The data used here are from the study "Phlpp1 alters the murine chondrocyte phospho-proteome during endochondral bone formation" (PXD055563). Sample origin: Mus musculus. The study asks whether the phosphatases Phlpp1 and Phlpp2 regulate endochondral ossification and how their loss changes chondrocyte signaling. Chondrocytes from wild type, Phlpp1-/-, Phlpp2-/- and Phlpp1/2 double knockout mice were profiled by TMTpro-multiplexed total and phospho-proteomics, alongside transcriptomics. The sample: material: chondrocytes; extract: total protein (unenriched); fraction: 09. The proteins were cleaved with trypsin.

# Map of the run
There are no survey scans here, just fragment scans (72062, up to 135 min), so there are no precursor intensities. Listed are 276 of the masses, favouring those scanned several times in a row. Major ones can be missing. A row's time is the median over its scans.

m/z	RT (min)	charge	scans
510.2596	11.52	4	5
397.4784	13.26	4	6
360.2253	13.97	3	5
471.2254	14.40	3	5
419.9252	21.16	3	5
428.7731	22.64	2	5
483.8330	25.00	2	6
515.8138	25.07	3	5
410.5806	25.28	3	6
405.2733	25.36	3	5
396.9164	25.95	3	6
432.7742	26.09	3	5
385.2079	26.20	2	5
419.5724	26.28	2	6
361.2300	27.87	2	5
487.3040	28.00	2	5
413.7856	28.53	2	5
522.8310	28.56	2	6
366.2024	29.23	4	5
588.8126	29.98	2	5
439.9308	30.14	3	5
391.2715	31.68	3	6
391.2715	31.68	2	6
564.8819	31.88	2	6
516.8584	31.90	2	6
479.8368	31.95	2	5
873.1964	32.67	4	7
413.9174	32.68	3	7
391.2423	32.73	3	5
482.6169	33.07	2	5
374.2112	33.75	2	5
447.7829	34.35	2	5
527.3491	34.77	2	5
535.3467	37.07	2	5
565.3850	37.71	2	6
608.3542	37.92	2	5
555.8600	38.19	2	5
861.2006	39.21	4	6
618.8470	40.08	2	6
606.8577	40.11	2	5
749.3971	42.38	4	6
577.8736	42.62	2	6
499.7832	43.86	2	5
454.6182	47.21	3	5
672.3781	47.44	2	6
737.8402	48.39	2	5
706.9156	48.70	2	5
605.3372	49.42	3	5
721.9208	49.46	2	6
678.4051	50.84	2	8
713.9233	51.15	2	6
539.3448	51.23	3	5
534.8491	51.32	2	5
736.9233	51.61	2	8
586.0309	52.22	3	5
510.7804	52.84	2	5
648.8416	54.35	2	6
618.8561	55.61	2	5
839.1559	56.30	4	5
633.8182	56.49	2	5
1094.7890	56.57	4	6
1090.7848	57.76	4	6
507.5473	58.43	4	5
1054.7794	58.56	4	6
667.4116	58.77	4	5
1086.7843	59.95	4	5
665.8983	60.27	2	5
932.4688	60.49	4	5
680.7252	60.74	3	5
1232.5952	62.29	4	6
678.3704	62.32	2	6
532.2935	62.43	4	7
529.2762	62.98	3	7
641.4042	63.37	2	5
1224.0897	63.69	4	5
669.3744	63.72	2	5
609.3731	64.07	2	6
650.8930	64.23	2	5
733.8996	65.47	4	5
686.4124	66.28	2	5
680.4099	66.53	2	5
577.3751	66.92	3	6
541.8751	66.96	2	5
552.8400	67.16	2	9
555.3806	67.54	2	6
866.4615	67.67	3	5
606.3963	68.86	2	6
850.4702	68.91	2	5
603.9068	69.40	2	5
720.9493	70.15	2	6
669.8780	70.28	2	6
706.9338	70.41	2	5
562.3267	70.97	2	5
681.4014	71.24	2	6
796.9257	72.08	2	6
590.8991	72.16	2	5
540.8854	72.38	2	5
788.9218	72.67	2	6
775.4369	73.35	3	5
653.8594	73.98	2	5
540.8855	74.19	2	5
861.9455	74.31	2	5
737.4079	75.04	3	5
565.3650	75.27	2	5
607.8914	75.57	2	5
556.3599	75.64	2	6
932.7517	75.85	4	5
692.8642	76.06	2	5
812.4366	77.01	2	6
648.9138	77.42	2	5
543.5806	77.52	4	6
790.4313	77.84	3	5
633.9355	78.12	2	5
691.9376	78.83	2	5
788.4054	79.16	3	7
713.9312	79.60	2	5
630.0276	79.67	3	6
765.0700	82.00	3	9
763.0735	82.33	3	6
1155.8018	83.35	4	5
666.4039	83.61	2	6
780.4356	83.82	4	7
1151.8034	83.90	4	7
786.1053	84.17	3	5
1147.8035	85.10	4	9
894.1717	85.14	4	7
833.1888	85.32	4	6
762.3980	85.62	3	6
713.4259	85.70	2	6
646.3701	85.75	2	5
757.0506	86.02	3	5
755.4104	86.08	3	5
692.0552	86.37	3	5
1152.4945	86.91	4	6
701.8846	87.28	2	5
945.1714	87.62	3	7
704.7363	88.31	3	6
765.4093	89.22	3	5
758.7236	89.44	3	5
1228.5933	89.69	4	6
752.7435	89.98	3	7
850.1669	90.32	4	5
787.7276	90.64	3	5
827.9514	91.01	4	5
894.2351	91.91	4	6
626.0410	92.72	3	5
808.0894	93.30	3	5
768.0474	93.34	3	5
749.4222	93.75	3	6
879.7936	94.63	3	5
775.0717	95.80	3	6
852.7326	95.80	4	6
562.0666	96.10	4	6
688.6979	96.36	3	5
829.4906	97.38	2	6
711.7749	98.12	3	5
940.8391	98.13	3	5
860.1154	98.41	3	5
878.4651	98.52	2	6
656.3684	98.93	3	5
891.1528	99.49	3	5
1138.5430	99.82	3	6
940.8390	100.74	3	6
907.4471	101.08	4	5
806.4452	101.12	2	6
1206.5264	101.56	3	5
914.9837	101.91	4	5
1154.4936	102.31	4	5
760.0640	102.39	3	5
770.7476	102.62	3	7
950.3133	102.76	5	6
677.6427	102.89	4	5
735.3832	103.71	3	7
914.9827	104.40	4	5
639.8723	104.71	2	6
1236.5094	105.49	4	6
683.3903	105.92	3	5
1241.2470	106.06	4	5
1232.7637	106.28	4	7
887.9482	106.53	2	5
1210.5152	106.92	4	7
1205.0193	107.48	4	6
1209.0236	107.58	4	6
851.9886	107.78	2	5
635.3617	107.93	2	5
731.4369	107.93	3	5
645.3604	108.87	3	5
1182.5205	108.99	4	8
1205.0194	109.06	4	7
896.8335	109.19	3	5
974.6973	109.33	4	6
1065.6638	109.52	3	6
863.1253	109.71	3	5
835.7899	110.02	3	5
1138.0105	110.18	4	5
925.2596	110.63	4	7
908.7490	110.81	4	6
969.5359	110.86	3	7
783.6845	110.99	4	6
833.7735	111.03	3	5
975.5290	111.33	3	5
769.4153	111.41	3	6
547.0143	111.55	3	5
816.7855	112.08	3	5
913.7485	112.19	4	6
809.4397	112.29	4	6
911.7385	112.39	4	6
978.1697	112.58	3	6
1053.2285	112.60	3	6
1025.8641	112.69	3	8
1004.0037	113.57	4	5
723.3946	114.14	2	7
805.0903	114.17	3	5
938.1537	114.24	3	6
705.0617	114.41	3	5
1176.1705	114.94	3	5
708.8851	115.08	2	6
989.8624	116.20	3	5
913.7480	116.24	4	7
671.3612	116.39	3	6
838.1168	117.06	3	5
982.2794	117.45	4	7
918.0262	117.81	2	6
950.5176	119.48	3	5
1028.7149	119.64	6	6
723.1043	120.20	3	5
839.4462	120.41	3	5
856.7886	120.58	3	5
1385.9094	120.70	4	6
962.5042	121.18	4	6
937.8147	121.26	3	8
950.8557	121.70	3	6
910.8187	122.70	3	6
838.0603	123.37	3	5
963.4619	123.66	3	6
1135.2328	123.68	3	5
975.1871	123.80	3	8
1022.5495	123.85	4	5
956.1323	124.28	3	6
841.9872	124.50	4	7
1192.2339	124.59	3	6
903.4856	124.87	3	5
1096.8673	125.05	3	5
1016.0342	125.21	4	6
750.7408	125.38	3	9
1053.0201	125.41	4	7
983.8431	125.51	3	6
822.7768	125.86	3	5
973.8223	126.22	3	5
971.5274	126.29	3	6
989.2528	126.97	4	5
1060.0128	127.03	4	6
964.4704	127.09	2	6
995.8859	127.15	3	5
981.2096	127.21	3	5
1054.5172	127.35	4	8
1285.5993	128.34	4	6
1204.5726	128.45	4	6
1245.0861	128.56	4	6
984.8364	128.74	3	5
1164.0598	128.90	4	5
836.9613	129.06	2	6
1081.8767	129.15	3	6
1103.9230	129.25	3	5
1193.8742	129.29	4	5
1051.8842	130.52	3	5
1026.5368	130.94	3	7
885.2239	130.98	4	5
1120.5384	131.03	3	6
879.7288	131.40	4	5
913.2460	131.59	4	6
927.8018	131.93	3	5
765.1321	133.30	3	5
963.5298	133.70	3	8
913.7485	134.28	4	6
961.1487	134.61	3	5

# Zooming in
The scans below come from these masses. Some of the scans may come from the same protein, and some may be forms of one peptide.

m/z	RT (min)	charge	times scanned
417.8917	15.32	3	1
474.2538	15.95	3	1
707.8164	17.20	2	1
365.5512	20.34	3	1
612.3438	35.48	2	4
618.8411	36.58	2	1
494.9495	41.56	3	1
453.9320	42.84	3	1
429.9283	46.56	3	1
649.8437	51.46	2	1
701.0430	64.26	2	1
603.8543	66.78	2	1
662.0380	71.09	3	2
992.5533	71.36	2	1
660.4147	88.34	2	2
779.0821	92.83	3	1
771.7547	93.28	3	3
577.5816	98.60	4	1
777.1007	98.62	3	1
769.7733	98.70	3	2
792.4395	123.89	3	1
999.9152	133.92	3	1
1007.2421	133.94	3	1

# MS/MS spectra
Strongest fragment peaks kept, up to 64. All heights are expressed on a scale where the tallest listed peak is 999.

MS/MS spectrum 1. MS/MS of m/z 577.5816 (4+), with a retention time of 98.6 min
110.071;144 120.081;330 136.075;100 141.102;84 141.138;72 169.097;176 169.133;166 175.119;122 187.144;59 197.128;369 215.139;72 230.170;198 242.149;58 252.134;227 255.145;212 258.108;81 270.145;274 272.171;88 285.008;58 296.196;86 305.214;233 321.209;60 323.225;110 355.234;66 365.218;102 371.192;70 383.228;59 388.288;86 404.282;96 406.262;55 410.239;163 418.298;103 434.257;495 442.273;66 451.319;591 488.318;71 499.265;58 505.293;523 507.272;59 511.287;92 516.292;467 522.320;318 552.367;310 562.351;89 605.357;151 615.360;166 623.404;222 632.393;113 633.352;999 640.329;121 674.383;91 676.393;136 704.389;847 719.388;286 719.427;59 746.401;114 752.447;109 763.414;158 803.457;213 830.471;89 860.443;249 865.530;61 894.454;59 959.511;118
Identified fragments: 451.32 is y1 +K(+304.21) | 552.37 is y2 +T | 623.40 is y3 +A | 752.45 is y4 +E | 865.53 is y5 +L | 434.26 is b1 +(+304.21)-E | 505.29 is b2 +A | 633.35 is b3 +Q | 704.39 is b4 +A | 803.46 is b5 +V | 406.26 is a1 | 605.36 is a3 | 676.39 is a4 | 252.13 is PAT-H2O internal | 270.15 is PAT internal | 371.19 is LQE internal | 383.23 is PATL internal | 511.29 is PATLQ internal | 640.33 is PATLQE internal | 305.21 is intact tag
Best hit: (+304.21)-EAQAVPATLQELEATK(+304.21)
Estimated confidence: very strong, 99%
Lower-ranked matches: none found

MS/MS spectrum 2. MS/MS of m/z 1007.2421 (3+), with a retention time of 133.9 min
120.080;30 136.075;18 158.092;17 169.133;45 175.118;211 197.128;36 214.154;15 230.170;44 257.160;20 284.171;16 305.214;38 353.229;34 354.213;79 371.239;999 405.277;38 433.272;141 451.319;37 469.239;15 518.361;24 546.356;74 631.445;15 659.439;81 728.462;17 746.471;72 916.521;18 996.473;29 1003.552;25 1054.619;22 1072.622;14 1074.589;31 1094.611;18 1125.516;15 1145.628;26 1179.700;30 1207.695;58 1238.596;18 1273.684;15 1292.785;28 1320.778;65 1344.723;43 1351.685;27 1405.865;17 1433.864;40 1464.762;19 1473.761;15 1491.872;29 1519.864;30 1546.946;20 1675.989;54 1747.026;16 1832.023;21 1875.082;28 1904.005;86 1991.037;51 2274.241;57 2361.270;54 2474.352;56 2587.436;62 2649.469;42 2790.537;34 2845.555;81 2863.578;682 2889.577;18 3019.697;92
Identified fragments: no ion series assigned
Best hit: unknown

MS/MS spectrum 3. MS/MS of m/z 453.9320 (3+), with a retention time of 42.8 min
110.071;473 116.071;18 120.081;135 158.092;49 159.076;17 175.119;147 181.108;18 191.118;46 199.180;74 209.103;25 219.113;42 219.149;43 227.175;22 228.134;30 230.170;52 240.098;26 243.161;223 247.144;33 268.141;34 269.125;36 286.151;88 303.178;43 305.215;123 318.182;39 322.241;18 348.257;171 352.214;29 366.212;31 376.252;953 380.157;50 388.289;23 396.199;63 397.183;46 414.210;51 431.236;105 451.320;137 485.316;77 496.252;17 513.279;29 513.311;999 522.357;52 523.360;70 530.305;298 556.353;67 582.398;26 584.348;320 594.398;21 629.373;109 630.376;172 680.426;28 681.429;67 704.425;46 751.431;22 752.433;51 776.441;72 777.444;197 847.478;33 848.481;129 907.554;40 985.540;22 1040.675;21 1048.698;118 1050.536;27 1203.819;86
Identified fragments: 175.12 is y1 +R | 303.18 is y2 +Q | 431.24 is y3 +Q | 530.31 is y4 +V | 629.37 is y5 +V | 776.44 is y6 +F | 847.48 is y7 +A | 376.25 is b1 +(+304.21)-A | 513.31 is b2 +H | 584.35 is b3 +A | 366.21 is b4++ +F | 158.09 is y1-NH3 | 286.15 is y2-NH3 | 414.21 is y3-NH3 | 513.28 is y4-NH3 | 348.26 is a1 | 485.32 is a2 | 556.35 is a3 | 181.11 is HA-CO internal | 191.12 is AF-CO internal | 209.10 is HA internal | 219.11 is AF internal | 219.15 is FV-CO internal | 228.13 is VQ internal | 247.14 is FV internal | 318.18 is AFV internal | 110.07 is imm. H | 120.08 is imm. F | 305.22 is intact tag
Best hit: (+304.21)-AHAFVVQQR
Estimated confidence: very strong, 99%
Lower-ranked matches: none found

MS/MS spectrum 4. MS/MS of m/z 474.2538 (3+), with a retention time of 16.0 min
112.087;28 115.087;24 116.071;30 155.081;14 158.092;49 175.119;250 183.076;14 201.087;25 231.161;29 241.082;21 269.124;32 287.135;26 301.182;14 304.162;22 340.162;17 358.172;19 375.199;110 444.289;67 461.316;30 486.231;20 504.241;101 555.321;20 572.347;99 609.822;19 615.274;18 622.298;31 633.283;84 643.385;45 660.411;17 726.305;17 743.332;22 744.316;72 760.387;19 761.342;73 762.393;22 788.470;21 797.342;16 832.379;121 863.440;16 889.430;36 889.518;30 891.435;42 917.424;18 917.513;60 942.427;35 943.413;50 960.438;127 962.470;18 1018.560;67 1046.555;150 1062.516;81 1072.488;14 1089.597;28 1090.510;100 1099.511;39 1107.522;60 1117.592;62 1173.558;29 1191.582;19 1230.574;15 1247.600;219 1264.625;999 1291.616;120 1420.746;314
Identified fragments: 175.12 is y1 +R | 304.16 is y2 +E | 375.20 is y3 +A | 504.24 is y4 +E | 633.28 is y5 +E | 761.34 is y6 +Q | 832.38 is y7 +A | 960.44 is y8 +Q | 461.32 is b1 +(+304.21)-R | 231.16 is b1++ | 660.41 is b3 +QA | 788.47 is b4 +Q | 917.51 is b5 +E | 1046.56 is b6 +E | 1117.59 is b7 +A | 158.09 is y1-NH3 | 287.14 is y2-NH3 | 358.17 is y3-NH3 | 486.23 is y4-H2O | 615.27 is y5-H2O | 743.33 is y6-H2O | 744.32 is y6-NH3 | 942.43 is y8-H2O | 943.41 is y8-NH3 | 572.35 is b2-NH3 | 643.39 is b3-NH3 | 889.52 is a5 | 1018.56 is a6 | 1089.60 is a7 | 1420.75 is p | 112.09 is imm. R-NH3
Best hit: (+304.21)-RQAQEEAER
Estimated confidence: very strong, 99%
Lower-ranked matches: none found

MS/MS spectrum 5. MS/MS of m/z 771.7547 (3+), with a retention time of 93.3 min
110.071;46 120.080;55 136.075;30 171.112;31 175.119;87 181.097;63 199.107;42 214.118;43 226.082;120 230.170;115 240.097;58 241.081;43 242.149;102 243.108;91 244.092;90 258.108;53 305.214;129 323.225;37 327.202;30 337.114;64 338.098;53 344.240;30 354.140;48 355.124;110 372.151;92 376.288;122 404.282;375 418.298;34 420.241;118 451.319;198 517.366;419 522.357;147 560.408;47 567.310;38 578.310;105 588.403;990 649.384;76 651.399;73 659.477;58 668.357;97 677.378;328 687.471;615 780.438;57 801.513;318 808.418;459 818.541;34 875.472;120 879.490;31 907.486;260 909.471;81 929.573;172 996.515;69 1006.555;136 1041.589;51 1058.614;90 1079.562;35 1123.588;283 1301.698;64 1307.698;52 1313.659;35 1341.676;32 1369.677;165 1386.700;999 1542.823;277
Identified fragments: 451.32 is y1 +K(+304.21) | 522.36 is y2 +A | 651.40 is y3 +E | 780.44 is y4 +E | 996.52 is y6 +SE | 1307.70 is y9 +PTL | 578.31 is b3 +(+304.21)-GES | 677.38 is b4 +V | 808.42 is b5 +M | 907.49 is b6 +V | 1006.56 is b7 +V | 649.38 is a4 | 879.49 is a6 | 305.21 is intact tag
Best hit: (+304.21)-GESVMVVPTLSEEEAK(+304.21)
Estimated confidence: very strong, 99%
Lower-ranked matches: none found

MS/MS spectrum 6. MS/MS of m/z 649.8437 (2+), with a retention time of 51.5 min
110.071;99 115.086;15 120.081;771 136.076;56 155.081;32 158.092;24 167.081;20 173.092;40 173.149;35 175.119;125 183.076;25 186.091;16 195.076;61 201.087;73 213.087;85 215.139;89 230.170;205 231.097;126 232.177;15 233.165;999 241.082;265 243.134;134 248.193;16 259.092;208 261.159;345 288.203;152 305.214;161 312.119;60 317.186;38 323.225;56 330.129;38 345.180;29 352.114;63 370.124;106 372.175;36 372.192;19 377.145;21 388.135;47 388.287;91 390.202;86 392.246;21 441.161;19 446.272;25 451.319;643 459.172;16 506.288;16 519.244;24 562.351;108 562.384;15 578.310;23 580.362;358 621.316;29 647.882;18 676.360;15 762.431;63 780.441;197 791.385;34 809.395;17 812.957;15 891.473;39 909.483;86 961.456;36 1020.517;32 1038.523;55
Identified fragments: 451.32 is y1 +K(+304.21) | 580.36 is y2 +E | 780.44 is y4 +EA | 909.48 is y5 +E | 1038.52 is y6 +E | 261.16 is b2 +FL | 390.20 is b3 +E | 519.24 is b4 +E | 562.35 is y2-H2O | 762.43 is y4-H2O | 891.47 is y5-H2O | 1020.52 is y6-H2O | 372.19 is b3-H2O | 233.17 is a2 | 173.09 is EA-CO internal | 183.08 is EA-H2O internal | 201.09 is EA internal | 215.14 is LE-CO internal | 231.10 is EE-CO internal | 241.08 is EE-H2O internal | 243.13 is LE internal | 259.09 is EE internal | 312.12 is EEA-H2O internal | 330.13 is EEA internal | 370.12 is EEE-H2O internal | 372.18 is LEE internal | 388.14 is EEE internal | 459.17 is EEEA internal | 120.08 is imm. F | 305.21 is intact tag
Best hit: FLEEEAEK(+304.21)
Estimated confidence: very strong, 98%
Lower-ranked matches: none found

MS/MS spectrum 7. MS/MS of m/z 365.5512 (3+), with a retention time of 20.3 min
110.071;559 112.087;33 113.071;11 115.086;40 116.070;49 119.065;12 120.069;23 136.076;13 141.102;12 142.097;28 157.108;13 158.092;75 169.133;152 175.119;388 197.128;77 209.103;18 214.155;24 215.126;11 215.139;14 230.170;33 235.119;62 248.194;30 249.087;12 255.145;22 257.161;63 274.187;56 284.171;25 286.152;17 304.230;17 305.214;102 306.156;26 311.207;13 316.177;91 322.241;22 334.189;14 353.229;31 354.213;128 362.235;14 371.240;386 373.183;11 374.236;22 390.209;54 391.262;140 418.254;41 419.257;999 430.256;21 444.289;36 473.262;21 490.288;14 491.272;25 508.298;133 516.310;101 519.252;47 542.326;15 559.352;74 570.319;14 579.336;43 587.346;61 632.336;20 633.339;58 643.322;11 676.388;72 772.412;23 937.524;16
Identified fragments: 175.12 is y1 +R | 274.19 is y2 +V | 371.24 is y3 +P | 508.30 is y4 +H | 579.34 is y5 +A | 676.39 is y6 +P | 419.26 is b1 +(+304.21)-N | 516.31 is b2 +P | 587.35 is b3 +A | 157.11 is y1-H2O | 158.09 is y1-NH3 | 257.16 is y2-NH3 | 353.23 is y3-H2O | 354.21 is y3-NH3 | 490.29 is y4-H2O | 491.27 is y4-NH3 | 570.32 is b3-NH3 | 391.26 is a1 | 559.35 is a3 | 169.13 is PV-CO internal | 197.13 is PV internal | 209.10 is AH internal | 235.12 is HP internal | 306.16 is PAH internal | 334.19 is HPV internal | 110.07 is imm. H | 112.09 is imm. R-NH3 | 305.21 is intact tag
Best hit: (+304.21)-NPAHPVR
Estimated confidence: very strong, 99%
Lower-ranked matches: none found

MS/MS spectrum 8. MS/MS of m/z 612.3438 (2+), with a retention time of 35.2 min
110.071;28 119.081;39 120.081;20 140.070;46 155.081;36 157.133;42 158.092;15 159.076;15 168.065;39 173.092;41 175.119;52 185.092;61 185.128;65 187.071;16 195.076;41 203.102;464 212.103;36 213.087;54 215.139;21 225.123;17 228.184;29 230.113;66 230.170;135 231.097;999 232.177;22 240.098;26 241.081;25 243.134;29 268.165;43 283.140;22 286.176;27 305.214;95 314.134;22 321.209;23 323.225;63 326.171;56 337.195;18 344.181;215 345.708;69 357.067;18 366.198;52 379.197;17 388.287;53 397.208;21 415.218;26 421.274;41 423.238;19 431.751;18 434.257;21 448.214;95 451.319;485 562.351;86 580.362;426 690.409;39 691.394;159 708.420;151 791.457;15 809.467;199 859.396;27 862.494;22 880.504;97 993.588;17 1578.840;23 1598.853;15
Identified fragments: 451.32 is y1 +K(+304.21) | 580.36 is y2 +E | 708.42 is y3 +Q | 809.47 is y4 +T | 880.50 is y5 +A | 993.59 is y6 +L | 231.10 is b2 +TE | 344.18 is b3 +L | 415.22 is b4 +A | 562.35 is y2-H2O | 690.41 is y3-H2O | 691.39 is y3-NH3 | 791.46 is y4-H2O | 862.49 is y5-H2O | 431.75 is y5-H2O++ | 213.09 is b2-H2O | 326.17 is b3-H2O | 397.21 is b4-H2O | 203.10 is a2 | 155.08 is AT-H2O internal | 157.13 is LA-CO internal | 173.09 is AT internal | 185.13 is LA internal | 212.10 is TQ-H2O internal | 215.14 is EL-CO internal | 225.12 is EL-H2O internal | 230.11 is TQ internal | 243.13 is EL internal | 268.17 is LAT-H2O internal | 286.18 is LAT internal | 305.21 is intact tag
Best hit: TELATQEK(+304.21)
Estimated confidence: very strong, 99%
Lower-ranked matches: none found

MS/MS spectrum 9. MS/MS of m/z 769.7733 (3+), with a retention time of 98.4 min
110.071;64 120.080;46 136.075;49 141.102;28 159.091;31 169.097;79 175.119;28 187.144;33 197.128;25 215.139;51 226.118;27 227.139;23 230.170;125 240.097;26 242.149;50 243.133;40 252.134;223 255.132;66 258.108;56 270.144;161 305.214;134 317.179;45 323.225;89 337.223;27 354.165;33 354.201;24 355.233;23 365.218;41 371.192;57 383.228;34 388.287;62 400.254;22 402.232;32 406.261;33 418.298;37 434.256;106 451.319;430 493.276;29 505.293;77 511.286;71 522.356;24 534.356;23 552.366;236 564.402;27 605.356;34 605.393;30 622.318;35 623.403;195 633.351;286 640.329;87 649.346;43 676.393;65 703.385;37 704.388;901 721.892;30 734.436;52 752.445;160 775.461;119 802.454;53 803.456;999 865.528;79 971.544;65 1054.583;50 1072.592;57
The same neutral mass as scan 1, at another charge and at about the same time. Shared peaks include that scan's b3, b4, b5, y1, y2, y3, y4 and y5.
Identified fragments: 451.32 is y1 +K(+304.21) | 552.37 is y2 +T | 623.40 is y3 +A | 752.45 is y4 +E | 865.53 is y5 +L | 434.26 is b1 +(+304.21)-E | 505.29 is b2 +A | 633.35 is b3 +Q | 704.39 is b4 +A | 803.46 is b5 +V | 971.54 is b7 +PA | 1072.59 is b8 +T | 534.36 is y2-H2O | 605.39 is y3-H2O | 734.44 is y4-H2O | 1054.58 is b8-H2O | 406.26 is a1 | 605.36 is a3 | 676.39 is a4 | 775.46 is a5 | 141.10 is PA-CO internal | 169.10 is PA internal | 187.14 is TL-CO internal | 197.13 is VP internal | 215.14 is TL internal | 240.10 is QE-H2O internal | 242.15 is LQ internal | 243.13 is EL internal | 252.13 is PAT-H2O internal | 258.11 is QE internal | 270.14 is PAT internal | 371.19 is LQE internal | 383.23 is PATL internal | 511.29 is PATLQ internal | 640.33 is PATLQE internal | 305.21 is intact tag
Best hit: (+304.21)-EAQAVPATLQELEATK(+304.21)
Estimated confidence: very strong, 99%
Lower-ranked matches: none found

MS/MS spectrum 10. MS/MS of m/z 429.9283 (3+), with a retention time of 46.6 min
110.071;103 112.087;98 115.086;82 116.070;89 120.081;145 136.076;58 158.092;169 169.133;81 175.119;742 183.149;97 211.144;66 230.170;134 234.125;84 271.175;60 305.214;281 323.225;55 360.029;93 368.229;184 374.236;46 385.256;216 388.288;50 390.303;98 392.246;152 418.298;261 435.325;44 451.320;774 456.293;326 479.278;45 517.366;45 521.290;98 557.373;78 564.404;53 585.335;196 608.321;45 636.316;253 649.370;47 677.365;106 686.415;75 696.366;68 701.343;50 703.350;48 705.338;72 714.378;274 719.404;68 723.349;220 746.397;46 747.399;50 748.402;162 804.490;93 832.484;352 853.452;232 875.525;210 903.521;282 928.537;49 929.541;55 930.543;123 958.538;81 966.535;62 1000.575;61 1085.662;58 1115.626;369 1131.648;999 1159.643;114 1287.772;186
Identified fragments: 175.12 is y1 +R | 385.26 is y3 +PL | 456.29 is y4 +A | 585.34 is y5 +E | 714.38 is y6 +E | 418.30 is b1 +(+304.21)-L | 832.48 is b4 +REE | 903.52 is b5 +A | 1000.58 is b6 +P | 158.09 is y1-NH3 | 271.18 is y2-NH3 | 368.23 is y3-NH3 | 696.37 is y6-H2O | 853.45 is y7-NH3 | 557.37 is b2-NH3 | 686.42 is b3-NH3 | 390.30 is a1 | 804.49 is a4 | 875.53 is a5 | 1287.77 is p | 112.09 is imm. R-NH3 | 305.21 is intact tag
Best hit: (+304.21)-LREEAPLR
Estimated confidence: very strong, 99%
Lower-ranked matches: none found

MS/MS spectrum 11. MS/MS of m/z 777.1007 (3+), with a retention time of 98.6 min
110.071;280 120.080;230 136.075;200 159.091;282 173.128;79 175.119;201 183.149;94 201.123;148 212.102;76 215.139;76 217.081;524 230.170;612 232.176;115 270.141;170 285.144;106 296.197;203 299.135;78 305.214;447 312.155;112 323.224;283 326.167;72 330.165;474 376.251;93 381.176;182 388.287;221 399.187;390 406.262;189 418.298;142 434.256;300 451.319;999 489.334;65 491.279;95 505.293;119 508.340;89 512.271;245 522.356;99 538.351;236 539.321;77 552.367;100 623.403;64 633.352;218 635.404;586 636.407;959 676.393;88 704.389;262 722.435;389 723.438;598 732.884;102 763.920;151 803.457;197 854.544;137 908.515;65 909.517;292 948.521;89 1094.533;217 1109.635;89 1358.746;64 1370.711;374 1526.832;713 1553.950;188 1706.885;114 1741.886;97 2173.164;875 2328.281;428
Relative to scan 9, this peptide measures about 21.98 Da heavier. Recurring here: that scan's b1, b2, b3, b4, b5, y1, y2 and y3.
Identified fragments: 451.32 is y1 +K(+304.21) | 552.37 is y2 +T | 623.40 is y3 +A | 1358.75 is y9 | 1526.83 is y11 +PA | 763.92 is y11++ | 948.52 is y15++ | 434.26 is b1 +(+304.21)-E | 505.29 is b2 +A | 633.35 is b3 +Q | 704.39 is b4 +A | 803.46 is b5 +V | 1706.89 is b13 | 406.26 is a1 | 676.39 is a4 | 305.21 is intact tag
Best hit: (+304.21)-EAQAVPATLQELEATK(+304.21) with a sodium ion in place of a proton (+21.982 Da) (unlocalised)
Estimated confidence: strong, 90%
Lower-ranked matches: none found

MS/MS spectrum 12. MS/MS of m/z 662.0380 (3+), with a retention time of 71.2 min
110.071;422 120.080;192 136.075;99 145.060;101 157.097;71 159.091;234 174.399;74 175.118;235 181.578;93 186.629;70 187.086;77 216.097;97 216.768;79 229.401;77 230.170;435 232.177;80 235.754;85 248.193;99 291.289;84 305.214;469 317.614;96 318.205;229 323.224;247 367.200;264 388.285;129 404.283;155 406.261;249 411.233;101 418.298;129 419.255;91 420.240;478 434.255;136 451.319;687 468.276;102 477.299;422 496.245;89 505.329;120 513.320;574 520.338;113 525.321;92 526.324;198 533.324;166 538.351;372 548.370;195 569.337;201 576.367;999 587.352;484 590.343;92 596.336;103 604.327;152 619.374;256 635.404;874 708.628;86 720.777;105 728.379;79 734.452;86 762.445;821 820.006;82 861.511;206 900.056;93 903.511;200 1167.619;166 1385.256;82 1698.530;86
Identified fragments: 451.32 is y1 +K(+304.21) | 538.35 is y2 +S | 635.40 is y3 +P | 318.21 is y3++ | 406.26 is b1 +(+304.21)-T | 477.30 is b2 +A | 576.37 is b3 +V | 762.45 is b4 +W | 861.51 is b5 +V | 520.34 is y2-H2O | 548.37 is a3 | 734.45 is a4 | 159.09 is imm. W | 305.21 is intact tag
Best hit: (+304.21)-TAVWVSGSQEPSK(+304.21)
Estimated confidence: very strong, 99%
Lower-ranked matches: none found

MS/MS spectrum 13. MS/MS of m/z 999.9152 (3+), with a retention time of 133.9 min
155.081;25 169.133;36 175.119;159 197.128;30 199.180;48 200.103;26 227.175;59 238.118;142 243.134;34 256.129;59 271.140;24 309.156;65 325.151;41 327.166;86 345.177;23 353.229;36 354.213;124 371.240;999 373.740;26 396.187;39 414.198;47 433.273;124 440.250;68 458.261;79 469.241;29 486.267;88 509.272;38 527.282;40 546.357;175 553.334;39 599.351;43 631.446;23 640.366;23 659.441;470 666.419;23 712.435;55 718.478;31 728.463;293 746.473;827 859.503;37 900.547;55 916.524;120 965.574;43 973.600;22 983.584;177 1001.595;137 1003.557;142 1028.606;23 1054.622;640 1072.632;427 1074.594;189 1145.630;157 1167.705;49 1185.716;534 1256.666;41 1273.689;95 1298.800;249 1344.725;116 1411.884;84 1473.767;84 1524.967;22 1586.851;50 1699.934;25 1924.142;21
Identified fragments: 175.12 is y1 +R | 371.24 is y3 +PV | 486.27 is y4 +D | 599.35 is y5 +L | 712.44 is y6 +L | 859.50 is y7 +F | 916.52 is y8 +G | 1003.56 is y9 +S | 1074.59 is y10 +A | 1145.63 is y11 +A | 1273.69 is y12 +Q | 1344.73 is y13 +A | 1473.77 is y14 +E | 1586.85 is y15 +L | 1699.93 is y16 +L | 433.27 is b1 +(+304.21)-Q | 546.36 is b2 +L | 659.44 is b3 +L | 746.47 is b4 +S | 900.55 is b6 +PG | 1001.60 is b7 +T | 1072.63 is b8 +A | 1185.72 is b9 +L | 1298.80 is b10 +I | 1411.88 is b11 +L | 1524.97 is b12 +L | 1924.14 is b16 | 353.23 is y3-H2O | 354.21 is y3-NH3 | 469.24 is y4-NH3 | 1256.67 is y12-NH3 | 728.46 is b4-H2O | 983.58 is b7-H2O | 1054.62 is b8-H2O | 1167.71 is b9-H2O | 631.45 is a3 | 718.48 is a4 | 973.60 is a7 | 155.08 is PG internal | 169.13 is PV-CO internal | 197.13 is PV internal | 199.18 is LL-CO internal | 200.10 is AQ internal | 227.18 is LL internal | 238.12 is PGT-H2O internal | 243.13 is LE internal | 256.13 is PGT internal | 271.14 is AQA internal | 327.17 is PGTA internal | 440.25 is PGTAL internal | 553.33 is PGTALI internal
Best hit: (+304.21)-QLLSPGTALILLEAQAASGFLLDPVR
Estimated confidence: very strong, 99%
Lower-ranked matches: none found

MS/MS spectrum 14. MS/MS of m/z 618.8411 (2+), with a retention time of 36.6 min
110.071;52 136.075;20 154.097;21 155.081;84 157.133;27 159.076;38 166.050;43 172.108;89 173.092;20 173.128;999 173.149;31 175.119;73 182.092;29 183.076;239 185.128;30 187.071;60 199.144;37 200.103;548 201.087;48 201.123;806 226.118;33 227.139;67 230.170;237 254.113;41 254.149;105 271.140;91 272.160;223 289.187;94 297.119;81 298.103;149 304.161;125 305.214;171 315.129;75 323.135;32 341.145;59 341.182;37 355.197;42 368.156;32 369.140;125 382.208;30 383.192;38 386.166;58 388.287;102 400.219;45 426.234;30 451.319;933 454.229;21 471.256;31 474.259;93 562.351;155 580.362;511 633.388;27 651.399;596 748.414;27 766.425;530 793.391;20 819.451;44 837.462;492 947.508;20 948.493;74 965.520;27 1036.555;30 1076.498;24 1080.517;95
Identified fragments: 451.32 is y1 +K(+304.21) | 580.36 is y2 +E | 651.40 is y3 +A | 766.43 is y4 +D | 837.46 is y5 +A | 965.52 is y6 +Q | 1036.56 is y7 +A | 201.12 is b2 +SL | 272.16 is b3 +A | 400.22 is b4 +Q | 471.26 is b5 +A | 562.35 is y2-H2O | 633.39 is y3-H2O | 748.41 is y4-H2O | 819.45 is y5-H2O | 947.51 is y6-H2O | 948.49 is y6-NH3 | 474.26 is y6-H2O++ | 254.15 is b3-H2O | 382.21 is b4-H2O | 383.19 is b4-NH3 | 454.23 is b5-NH3 | 173.13 is a2 | 157.13 is LA-CO internal | 159.08 is AD-CO internal | 172.11 is AQ-CO internal | 173.09 is AE-CO internal | 183.08 is AE-H2O internal | 185.13 is LA internal | 187.07 is AD internal | 200.10 is AQ internal | 201.09 is AE internal | 271.14 is AQA internal | 315.13 is QAD internal | 386.17 is AQAD internal | 305.21 is intact tag
Best hit: SLAQADAEK(+304.21)
Estimated confidence: very strong, 99%
Lower-ranked matches: none found

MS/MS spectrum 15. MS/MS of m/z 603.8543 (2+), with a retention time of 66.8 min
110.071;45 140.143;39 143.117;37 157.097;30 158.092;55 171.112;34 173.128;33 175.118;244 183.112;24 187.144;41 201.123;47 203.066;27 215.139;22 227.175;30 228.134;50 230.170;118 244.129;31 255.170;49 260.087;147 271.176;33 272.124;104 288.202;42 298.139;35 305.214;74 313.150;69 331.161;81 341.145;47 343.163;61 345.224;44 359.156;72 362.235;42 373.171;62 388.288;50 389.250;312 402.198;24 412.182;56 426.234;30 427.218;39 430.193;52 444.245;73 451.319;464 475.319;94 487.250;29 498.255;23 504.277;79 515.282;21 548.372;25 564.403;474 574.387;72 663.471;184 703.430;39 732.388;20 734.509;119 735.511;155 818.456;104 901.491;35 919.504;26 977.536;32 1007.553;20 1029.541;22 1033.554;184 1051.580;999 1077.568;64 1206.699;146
Identified fragments: 175.12 is y1 +R | 288.20 is y2 +L | 389.25 is y3 +T | 504.28 is y4 +D | 732.39 is y6 +VE | 362.24 is b1 +(+304.21)-G | 475.32 is b2 +L | 574.39 is b3 +V | 703.43 is b4 +E | 818.46 is b5 +D | 919.50 is b6 +T | 158.09 is y1-NH3 | 271.18 is y2-NH3 | 487.25 is y4-NH3 | 244.13 is y4-NH3++ | 901.49 is b6-H2O | 1206.70 is p | 305.21 is intact tag
Best hit: (+304.21)-GLVEDTLR
Estimated confidence: very strong, 99%
Lower-ranked matches: none found

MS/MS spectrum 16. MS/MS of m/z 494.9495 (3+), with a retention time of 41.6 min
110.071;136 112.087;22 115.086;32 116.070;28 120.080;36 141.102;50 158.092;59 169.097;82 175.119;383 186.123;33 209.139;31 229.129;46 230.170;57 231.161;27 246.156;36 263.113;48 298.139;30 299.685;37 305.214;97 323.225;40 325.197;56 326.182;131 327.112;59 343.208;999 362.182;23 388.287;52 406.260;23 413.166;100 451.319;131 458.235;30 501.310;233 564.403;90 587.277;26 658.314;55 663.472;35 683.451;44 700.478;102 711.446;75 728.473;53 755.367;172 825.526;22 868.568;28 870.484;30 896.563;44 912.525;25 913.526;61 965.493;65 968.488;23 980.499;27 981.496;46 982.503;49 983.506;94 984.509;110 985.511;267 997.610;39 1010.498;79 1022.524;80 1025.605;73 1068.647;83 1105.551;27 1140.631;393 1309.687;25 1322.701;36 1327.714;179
Identified fragments: 175.12 is y1 +R | 246.16 is y2 +A | 343.21 is y3 +P | 458.24 is y4 +D | 587.28 is y5 +E | 658.31 is y6 +A | 755.37 is y7 +P | 1022.52 is y10 +GPL | 231.16 is b1++ +(+304.21)-R | 728.47 is b4 +GPL | 825.53 is b5 +P | 896.56 is b6 +A | 1025.61 is b7 +E | 1140.63 is b8 +D | 158.09 is y1-NH3 | 229.13 is y2-NH3 | 325.20 is y3-H2O | 326.18 is y3-NH3 | 501.31 is b2-NH3 | 299.69 is b3-NH3++ | 711.45 is b4-NH3 | 700.48 is a4 | 868.57 is a6 | 997.61 is a7 | 141.10 is PA-CO internal | 169.10 is PA internal | 298.14 is PAE internal | 413.17 is PAED internal | 112.09 is imm. R-NH3 | 305.21 is intact tag
Best hit: (+304.21)-RGPLPAEDPAR
Estimated confidence: very strong, 99%
Lower-ranked matches: none found

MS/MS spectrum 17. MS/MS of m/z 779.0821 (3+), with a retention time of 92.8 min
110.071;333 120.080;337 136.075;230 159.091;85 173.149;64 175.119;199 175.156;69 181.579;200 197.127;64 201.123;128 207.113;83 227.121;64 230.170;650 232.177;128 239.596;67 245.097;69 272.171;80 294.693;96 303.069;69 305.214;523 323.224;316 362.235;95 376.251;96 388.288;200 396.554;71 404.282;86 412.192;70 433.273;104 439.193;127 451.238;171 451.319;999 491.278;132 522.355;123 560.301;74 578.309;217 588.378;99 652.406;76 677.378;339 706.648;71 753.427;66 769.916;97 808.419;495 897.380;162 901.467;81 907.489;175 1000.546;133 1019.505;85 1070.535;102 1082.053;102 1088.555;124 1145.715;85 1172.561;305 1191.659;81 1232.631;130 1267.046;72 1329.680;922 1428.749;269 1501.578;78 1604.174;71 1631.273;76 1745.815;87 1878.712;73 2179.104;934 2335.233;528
Against scan 5, the neutral mass is about 21.98 Da heavier. Shared peaks include scan 5's b3, b4, b5, b6, y1 and y2. Moved by the same mass: that scan's y9 to 1329.68.
Identified fragments: 451.32 is y1 +K(+304.21) | 522.36 is y2 +A | 1232.63 is y8 | 1329.68 is y9 +P | 1428.75 is y10 +V | 362.24 is b1 +(+304.21)-G | 491.28 is b2 +E | 578.31 is b3 +S | 677.38 is b4 +V | 808.42 is b5 +M | 907.49 is b6 +V | 560.30 is b3-H2O | 2335.23 is p | 305.21 is intact tag
Best hit: (+304.21)-GESVMVVPTLSEEEAK(+304.21) plus a sodium ion in place of a proton (+21.982 Da), site not determined
Estimated confidence: strong, 90%
Lower-ranked matches: none found

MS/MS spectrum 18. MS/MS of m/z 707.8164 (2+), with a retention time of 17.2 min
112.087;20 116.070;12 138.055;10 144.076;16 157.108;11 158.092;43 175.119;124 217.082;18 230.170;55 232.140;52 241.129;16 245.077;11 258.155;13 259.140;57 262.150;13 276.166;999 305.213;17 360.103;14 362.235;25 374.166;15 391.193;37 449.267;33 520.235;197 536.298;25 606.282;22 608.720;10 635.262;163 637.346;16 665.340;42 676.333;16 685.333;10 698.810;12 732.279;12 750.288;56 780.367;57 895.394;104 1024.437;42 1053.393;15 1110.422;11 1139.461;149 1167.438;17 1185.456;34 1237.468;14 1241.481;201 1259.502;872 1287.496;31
Identified fragments: 175.12 is y1 +R | 276.17 is y2 +T | 391.19 is y3 +D | 520.24 is y4 +E | 635.26 is y5 +D | 750.29 is y6 +D | 1053.39 is y9 +SSE | 362.24 is b1 +(+304.21)-G | 449.27 is b2 +S | 536.30 is b3 +S | 665.34 is b4 +E | 780.37 is b5 +D | 895.39 is b6 +D | 1024.44 is b7 +E | 1139.46 is b8 +D | 157.11 is y1-H2O | 158.09 is y1-NH3 | 258.16 is y2-H2O | 259.14 is y2-NH3 | 374.17 is y3-NH3 | 732.28 is y6-H2O | 637.35 is a4 | 698.81 is p-H2O++ | 217.08 is SE internal | 245.08 is ED internal | 360.10 is EDD internal | 112.09 is imm. R-NH3 | 305.21 is intact tag
Best hit: (+304.21)-GSSEDDEDTR
Estimated confidence: very strong, 99%
Lower-ranked matches: none found

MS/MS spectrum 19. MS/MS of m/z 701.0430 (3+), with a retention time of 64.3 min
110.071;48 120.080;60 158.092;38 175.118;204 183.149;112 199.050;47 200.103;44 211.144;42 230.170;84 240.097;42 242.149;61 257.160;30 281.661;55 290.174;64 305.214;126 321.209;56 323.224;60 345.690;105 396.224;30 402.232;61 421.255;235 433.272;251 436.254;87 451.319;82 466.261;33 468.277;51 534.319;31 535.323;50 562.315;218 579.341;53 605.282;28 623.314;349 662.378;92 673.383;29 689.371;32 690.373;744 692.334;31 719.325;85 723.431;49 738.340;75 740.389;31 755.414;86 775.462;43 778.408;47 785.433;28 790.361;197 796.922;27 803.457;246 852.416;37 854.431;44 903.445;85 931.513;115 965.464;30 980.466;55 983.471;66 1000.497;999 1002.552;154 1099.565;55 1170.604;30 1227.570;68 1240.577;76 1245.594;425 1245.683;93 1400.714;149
Identified fragments: 175.12 is y1 +R | 605.28 is y5 | 719.33 is y6 +N | 790.36 is y7 +A | 903.45 is y8 +I | 1000.50 is y9 +P | 1099.57 is y10 +V | 1170.60 is y11 +A | 433.27 is b1 +(+304.21)-Q | 562.32 is b2 +E | 690.37 is b3 +Q | 803.46 is b4 +I | 931.51 is b5 +Q | 1002.55 is b6 +A | 158.09 is y1-NH3 | 983.47 is y9-NH3 | 534.32 is a2 | 662.38 is a3 | 775.46 is a4 | 183.15 is PI-CO internal | 200.10 is QA internal | 211.14 is PI internal | 242.15 is QI internal | 396.22 is QAVP internal | 305.21 is intact tag
Best hit: (+304.21)-QEQIQAVPIANC(+57.02)QAAR
Estimated confidence: very strong, 99%
Lower-ranked matches: none found

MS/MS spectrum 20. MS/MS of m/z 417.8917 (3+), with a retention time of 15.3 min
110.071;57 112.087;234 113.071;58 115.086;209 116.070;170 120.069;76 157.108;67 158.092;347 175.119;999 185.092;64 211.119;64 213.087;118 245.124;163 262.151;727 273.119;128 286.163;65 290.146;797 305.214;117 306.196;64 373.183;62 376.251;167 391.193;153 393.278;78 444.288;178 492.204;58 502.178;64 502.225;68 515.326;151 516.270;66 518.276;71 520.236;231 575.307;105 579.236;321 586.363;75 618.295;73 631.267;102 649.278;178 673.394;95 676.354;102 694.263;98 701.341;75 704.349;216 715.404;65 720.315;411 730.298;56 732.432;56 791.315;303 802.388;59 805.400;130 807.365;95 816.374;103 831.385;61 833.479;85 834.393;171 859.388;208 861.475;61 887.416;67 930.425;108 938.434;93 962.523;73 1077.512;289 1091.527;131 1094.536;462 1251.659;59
Identified fragments: 175.12 is y1 +R | 262.15 is y2 +S | 391.19 is y3 +E | 520.24 is y4 +E | 649.28 is y5 +E | 720.32 is y6 +A | 376.25 is b1 +(+304.21)-A | 732.43 is b4 +RAE | 861.48 is b5 +E | 157.11 is y1-H2O | 158.09 is y1-NH3 | 245.12 is y2-NH3 | 373.18 is y3-H2O | 502.23 is y4-H2O | 631.27 is y5-H2O | 859.39 is y7-NH3 | 515.33 is b2-NH3 | 586.36 is b3-NH3 | 715.40 is b4-NH3 | 833.48 is a5 | 1251.66 is p | 112.09 is imm. R-NH3 | 305.21 is intact tag
Best hit: (+304.21)-ARAEEESR
Estimated confidence: very strong, 99%
Lower-ranked matches: none found
Likely co-fragmented peptide: (+304.21)-RPDSSDDR, charge 3, m/z 417.88; its peaks: 290.15 is y2 | 492.20 is y4 | 579.24 is y5 | 673.39 is b3 | 694.26 is y6 | 791.32 is y7 | 1077.51 is b7

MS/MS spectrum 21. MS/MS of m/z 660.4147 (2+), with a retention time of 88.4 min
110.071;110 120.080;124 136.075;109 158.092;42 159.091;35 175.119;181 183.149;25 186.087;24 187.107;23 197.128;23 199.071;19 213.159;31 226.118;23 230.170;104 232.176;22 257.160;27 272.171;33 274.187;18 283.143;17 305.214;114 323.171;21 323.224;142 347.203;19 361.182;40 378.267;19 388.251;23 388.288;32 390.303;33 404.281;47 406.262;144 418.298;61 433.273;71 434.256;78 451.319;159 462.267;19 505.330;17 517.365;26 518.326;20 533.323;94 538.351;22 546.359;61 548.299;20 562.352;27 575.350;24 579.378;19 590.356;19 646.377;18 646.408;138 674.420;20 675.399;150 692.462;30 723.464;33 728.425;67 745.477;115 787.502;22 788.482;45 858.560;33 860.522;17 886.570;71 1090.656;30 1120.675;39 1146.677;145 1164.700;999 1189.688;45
Identified fragments: 175.12 is y1 +R | 274.19 is y2 +V | 462.27 is y4 +TS | 575.35 is y5 +L | 674.42 is y6 +V | 787.50 is y7 +L | 886.57 is y8 +V | 434.26 is b1 +(+304.21)-E | 533.32 is b2 +V | 646.41 is b3 +L | 745.48 is b4 +V | 858.56 is b5 +L | 158.09 is y1-NH3 | 257.16 is y2-NH3 | 406.26 is a1 | 505.33 is a2 | 305.21 is intact tag
Best hit: (+304.21)-EVLVLTSVR
Estimated confidence: very strong, 99%
Lower-ranked matches: none found

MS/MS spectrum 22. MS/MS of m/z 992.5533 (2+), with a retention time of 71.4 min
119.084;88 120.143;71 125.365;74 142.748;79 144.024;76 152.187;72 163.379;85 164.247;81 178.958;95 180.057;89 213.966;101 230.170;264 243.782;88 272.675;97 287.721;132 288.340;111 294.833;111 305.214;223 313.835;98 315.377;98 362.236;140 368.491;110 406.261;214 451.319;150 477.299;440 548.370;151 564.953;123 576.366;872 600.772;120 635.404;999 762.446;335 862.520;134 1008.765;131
The same neutral mass as scan 12, at another charge and at about the same time. Recurring here: scan 12's b1, b2, b3, b4, y1 and y3.
Identified fragments: 451.32 is y1 +K(+304.21) | 635.40 is y3 +PS | 406.26 is b1 +(+304.21)-T | 477.30 is b2 +A | 576.37 is b3 +V | 762.45 is b4 +W | 548.37 is a3 | 305.21 is intact tag
Best hit: (+304.21)-TAVWVSGSQEPSK(+304.21)
Estimated confidence: very strong, 98%
Lower-ranked matches: none found

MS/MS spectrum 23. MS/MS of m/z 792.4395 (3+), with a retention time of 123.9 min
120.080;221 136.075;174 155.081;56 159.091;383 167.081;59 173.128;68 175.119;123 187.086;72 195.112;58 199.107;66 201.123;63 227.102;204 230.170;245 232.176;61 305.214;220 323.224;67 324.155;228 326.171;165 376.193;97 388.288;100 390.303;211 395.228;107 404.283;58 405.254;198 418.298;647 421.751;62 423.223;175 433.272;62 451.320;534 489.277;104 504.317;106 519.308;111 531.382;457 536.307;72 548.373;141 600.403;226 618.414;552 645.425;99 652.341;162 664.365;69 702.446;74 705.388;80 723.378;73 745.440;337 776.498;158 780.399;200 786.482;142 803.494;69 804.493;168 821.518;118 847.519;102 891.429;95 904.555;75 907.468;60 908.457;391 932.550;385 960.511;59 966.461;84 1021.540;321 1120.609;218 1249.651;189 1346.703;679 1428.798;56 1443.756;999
Identified fragments: 175.12 is y1 +R | 376.19 is y4 +SGG | 489.28 is y5 +L | 652.34 is y6 +Y | 780.40 is y7 +Q | 908.46 is y8 +Q | 1021.54 is y9 +I | 1120.61 is y10 +V | 1249.65 is y11 +E | 1346.70 is y12 +P | 1443.76 is y13 +P | 418.30 is b1 +(+304.21)-I | 531.38 is b2 +I | 618.41 is b3 +S | 804.49 is b4 +W | 932.55 is b5 +Q | 891.43 is y8-NH3 | 600.40 is b3-H2O | 786.48 is b4-H2O | 390.30 is a1 | 776.50 is a4 | 904.56 is a5 | 173.13 is IS-CO internal | 195.11 is PP internal | 199.11 is PE-CO internal | 201.12 is IS internal | 227.10 is PE internal | 324.16 is PPE internal | 326.17 is PEV internal | 423.22 is PPEV internal | 536.31 is PPEVI internal | 664.37 is PPEVIQ internal | 136.08 is imm. Y | 159.09 is imm. W | 305.21 is intact tag
Best hit: (+304.21)-IISWQPPEVIQQYLSGGR
Estimated confidence: very strong, 99%
Lower-ranked matches: none found

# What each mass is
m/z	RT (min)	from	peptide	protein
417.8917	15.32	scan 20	(+304.21)-ARAEEESR	Plec
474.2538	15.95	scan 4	(+304.21)-RQAQEEAER	Plec
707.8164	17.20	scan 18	(+304.21)-GSSEDDEDTR	Lemd2
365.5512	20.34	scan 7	(+304.21)-NPAHPVR	Plec
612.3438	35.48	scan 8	TELATQEK(+304.21)	Plec
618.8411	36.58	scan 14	SLAQADAEK(+304.21)	Plec
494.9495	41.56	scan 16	(+304.21)-RGPLPAEDPAR	Plec
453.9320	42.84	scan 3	(+304.21)-AHAFVVQQR	Plec
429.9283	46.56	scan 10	(+304.21)-LREEAPLR	Lemd2
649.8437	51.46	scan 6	FLEEEAEK(+304.21)	Plec
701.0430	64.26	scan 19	(+304.21)-QEQIQAVPIANC(+57.02)QAAR	Plec
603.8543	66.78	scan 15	(+304.21)-GLVEDTLR	Plec
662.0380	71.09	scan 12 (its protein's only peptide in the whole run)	(+304.21)-TAVWVSGSQEPSK(+304.21)	Procr (rests on one peptide)
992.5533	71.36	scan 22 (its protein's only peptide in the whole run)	(+304.21)-TAVWVSGSQEPSK(+304.21)	Procr (rests on one peptide)
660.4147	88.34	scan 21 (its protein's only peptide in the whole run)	(+304.21)-EVLVLTSVR	Pdcl (rests on one peptide)
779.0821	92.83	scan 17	(+304.21)-GESVMVVPTLSEEEAK(+304.21) + a sodium ion in place of a proton (+21.982 Da) (site open)	Prdx6
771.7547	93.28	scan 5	(+304.21)-GESVMVVPTLSEEEAK(+304.21)	Prdx6
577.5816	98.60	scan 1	(+304.21)-EAQAVPATLQELEATK(+304.21)	Plec
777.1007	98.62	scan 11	(+304.21)-EAQAVPATLQELEATK(+304.21) and a sodium ion in place of a proton (+21.982 Da), position not fixed by the fragments	Plec
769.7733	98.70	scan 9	(+304.21)-EAQAVPATLQELEATK(+304.21)	Plec
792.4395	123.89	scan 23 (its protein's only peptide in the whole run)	(+304.21)-IISWQPPEVIQQYLSGGR	Sec14l2 (rests on one peptide)
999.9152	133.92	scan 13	(+304.21)-QLLSPGTALILLEAQAASGFLLDPVR	Plec
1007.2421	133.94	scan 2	unlabelled	-

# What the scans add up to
- Scans 1, 3, 4, 6, 7, 8, 9, 11, 13, 14, 15, 16, 19 and 20: 12 peptides of Plectin (Plec, Q9QXS1). These scans cover residues 130-140, 943-949, 1259-1274, 1375-1390, 1635-1643, 1801-1809, 1917-1924, 2056-2063, 2198-2206, 2410-2417, 2565-2572 and 2863-2888 of its 4691 residues.
- Scans 10 and 18: 2 peptides of LEM domain-containing protein 2 (Lemd2, Q6DVA0). These scans cover residues 74-81 and 148-157 of its 511 residues.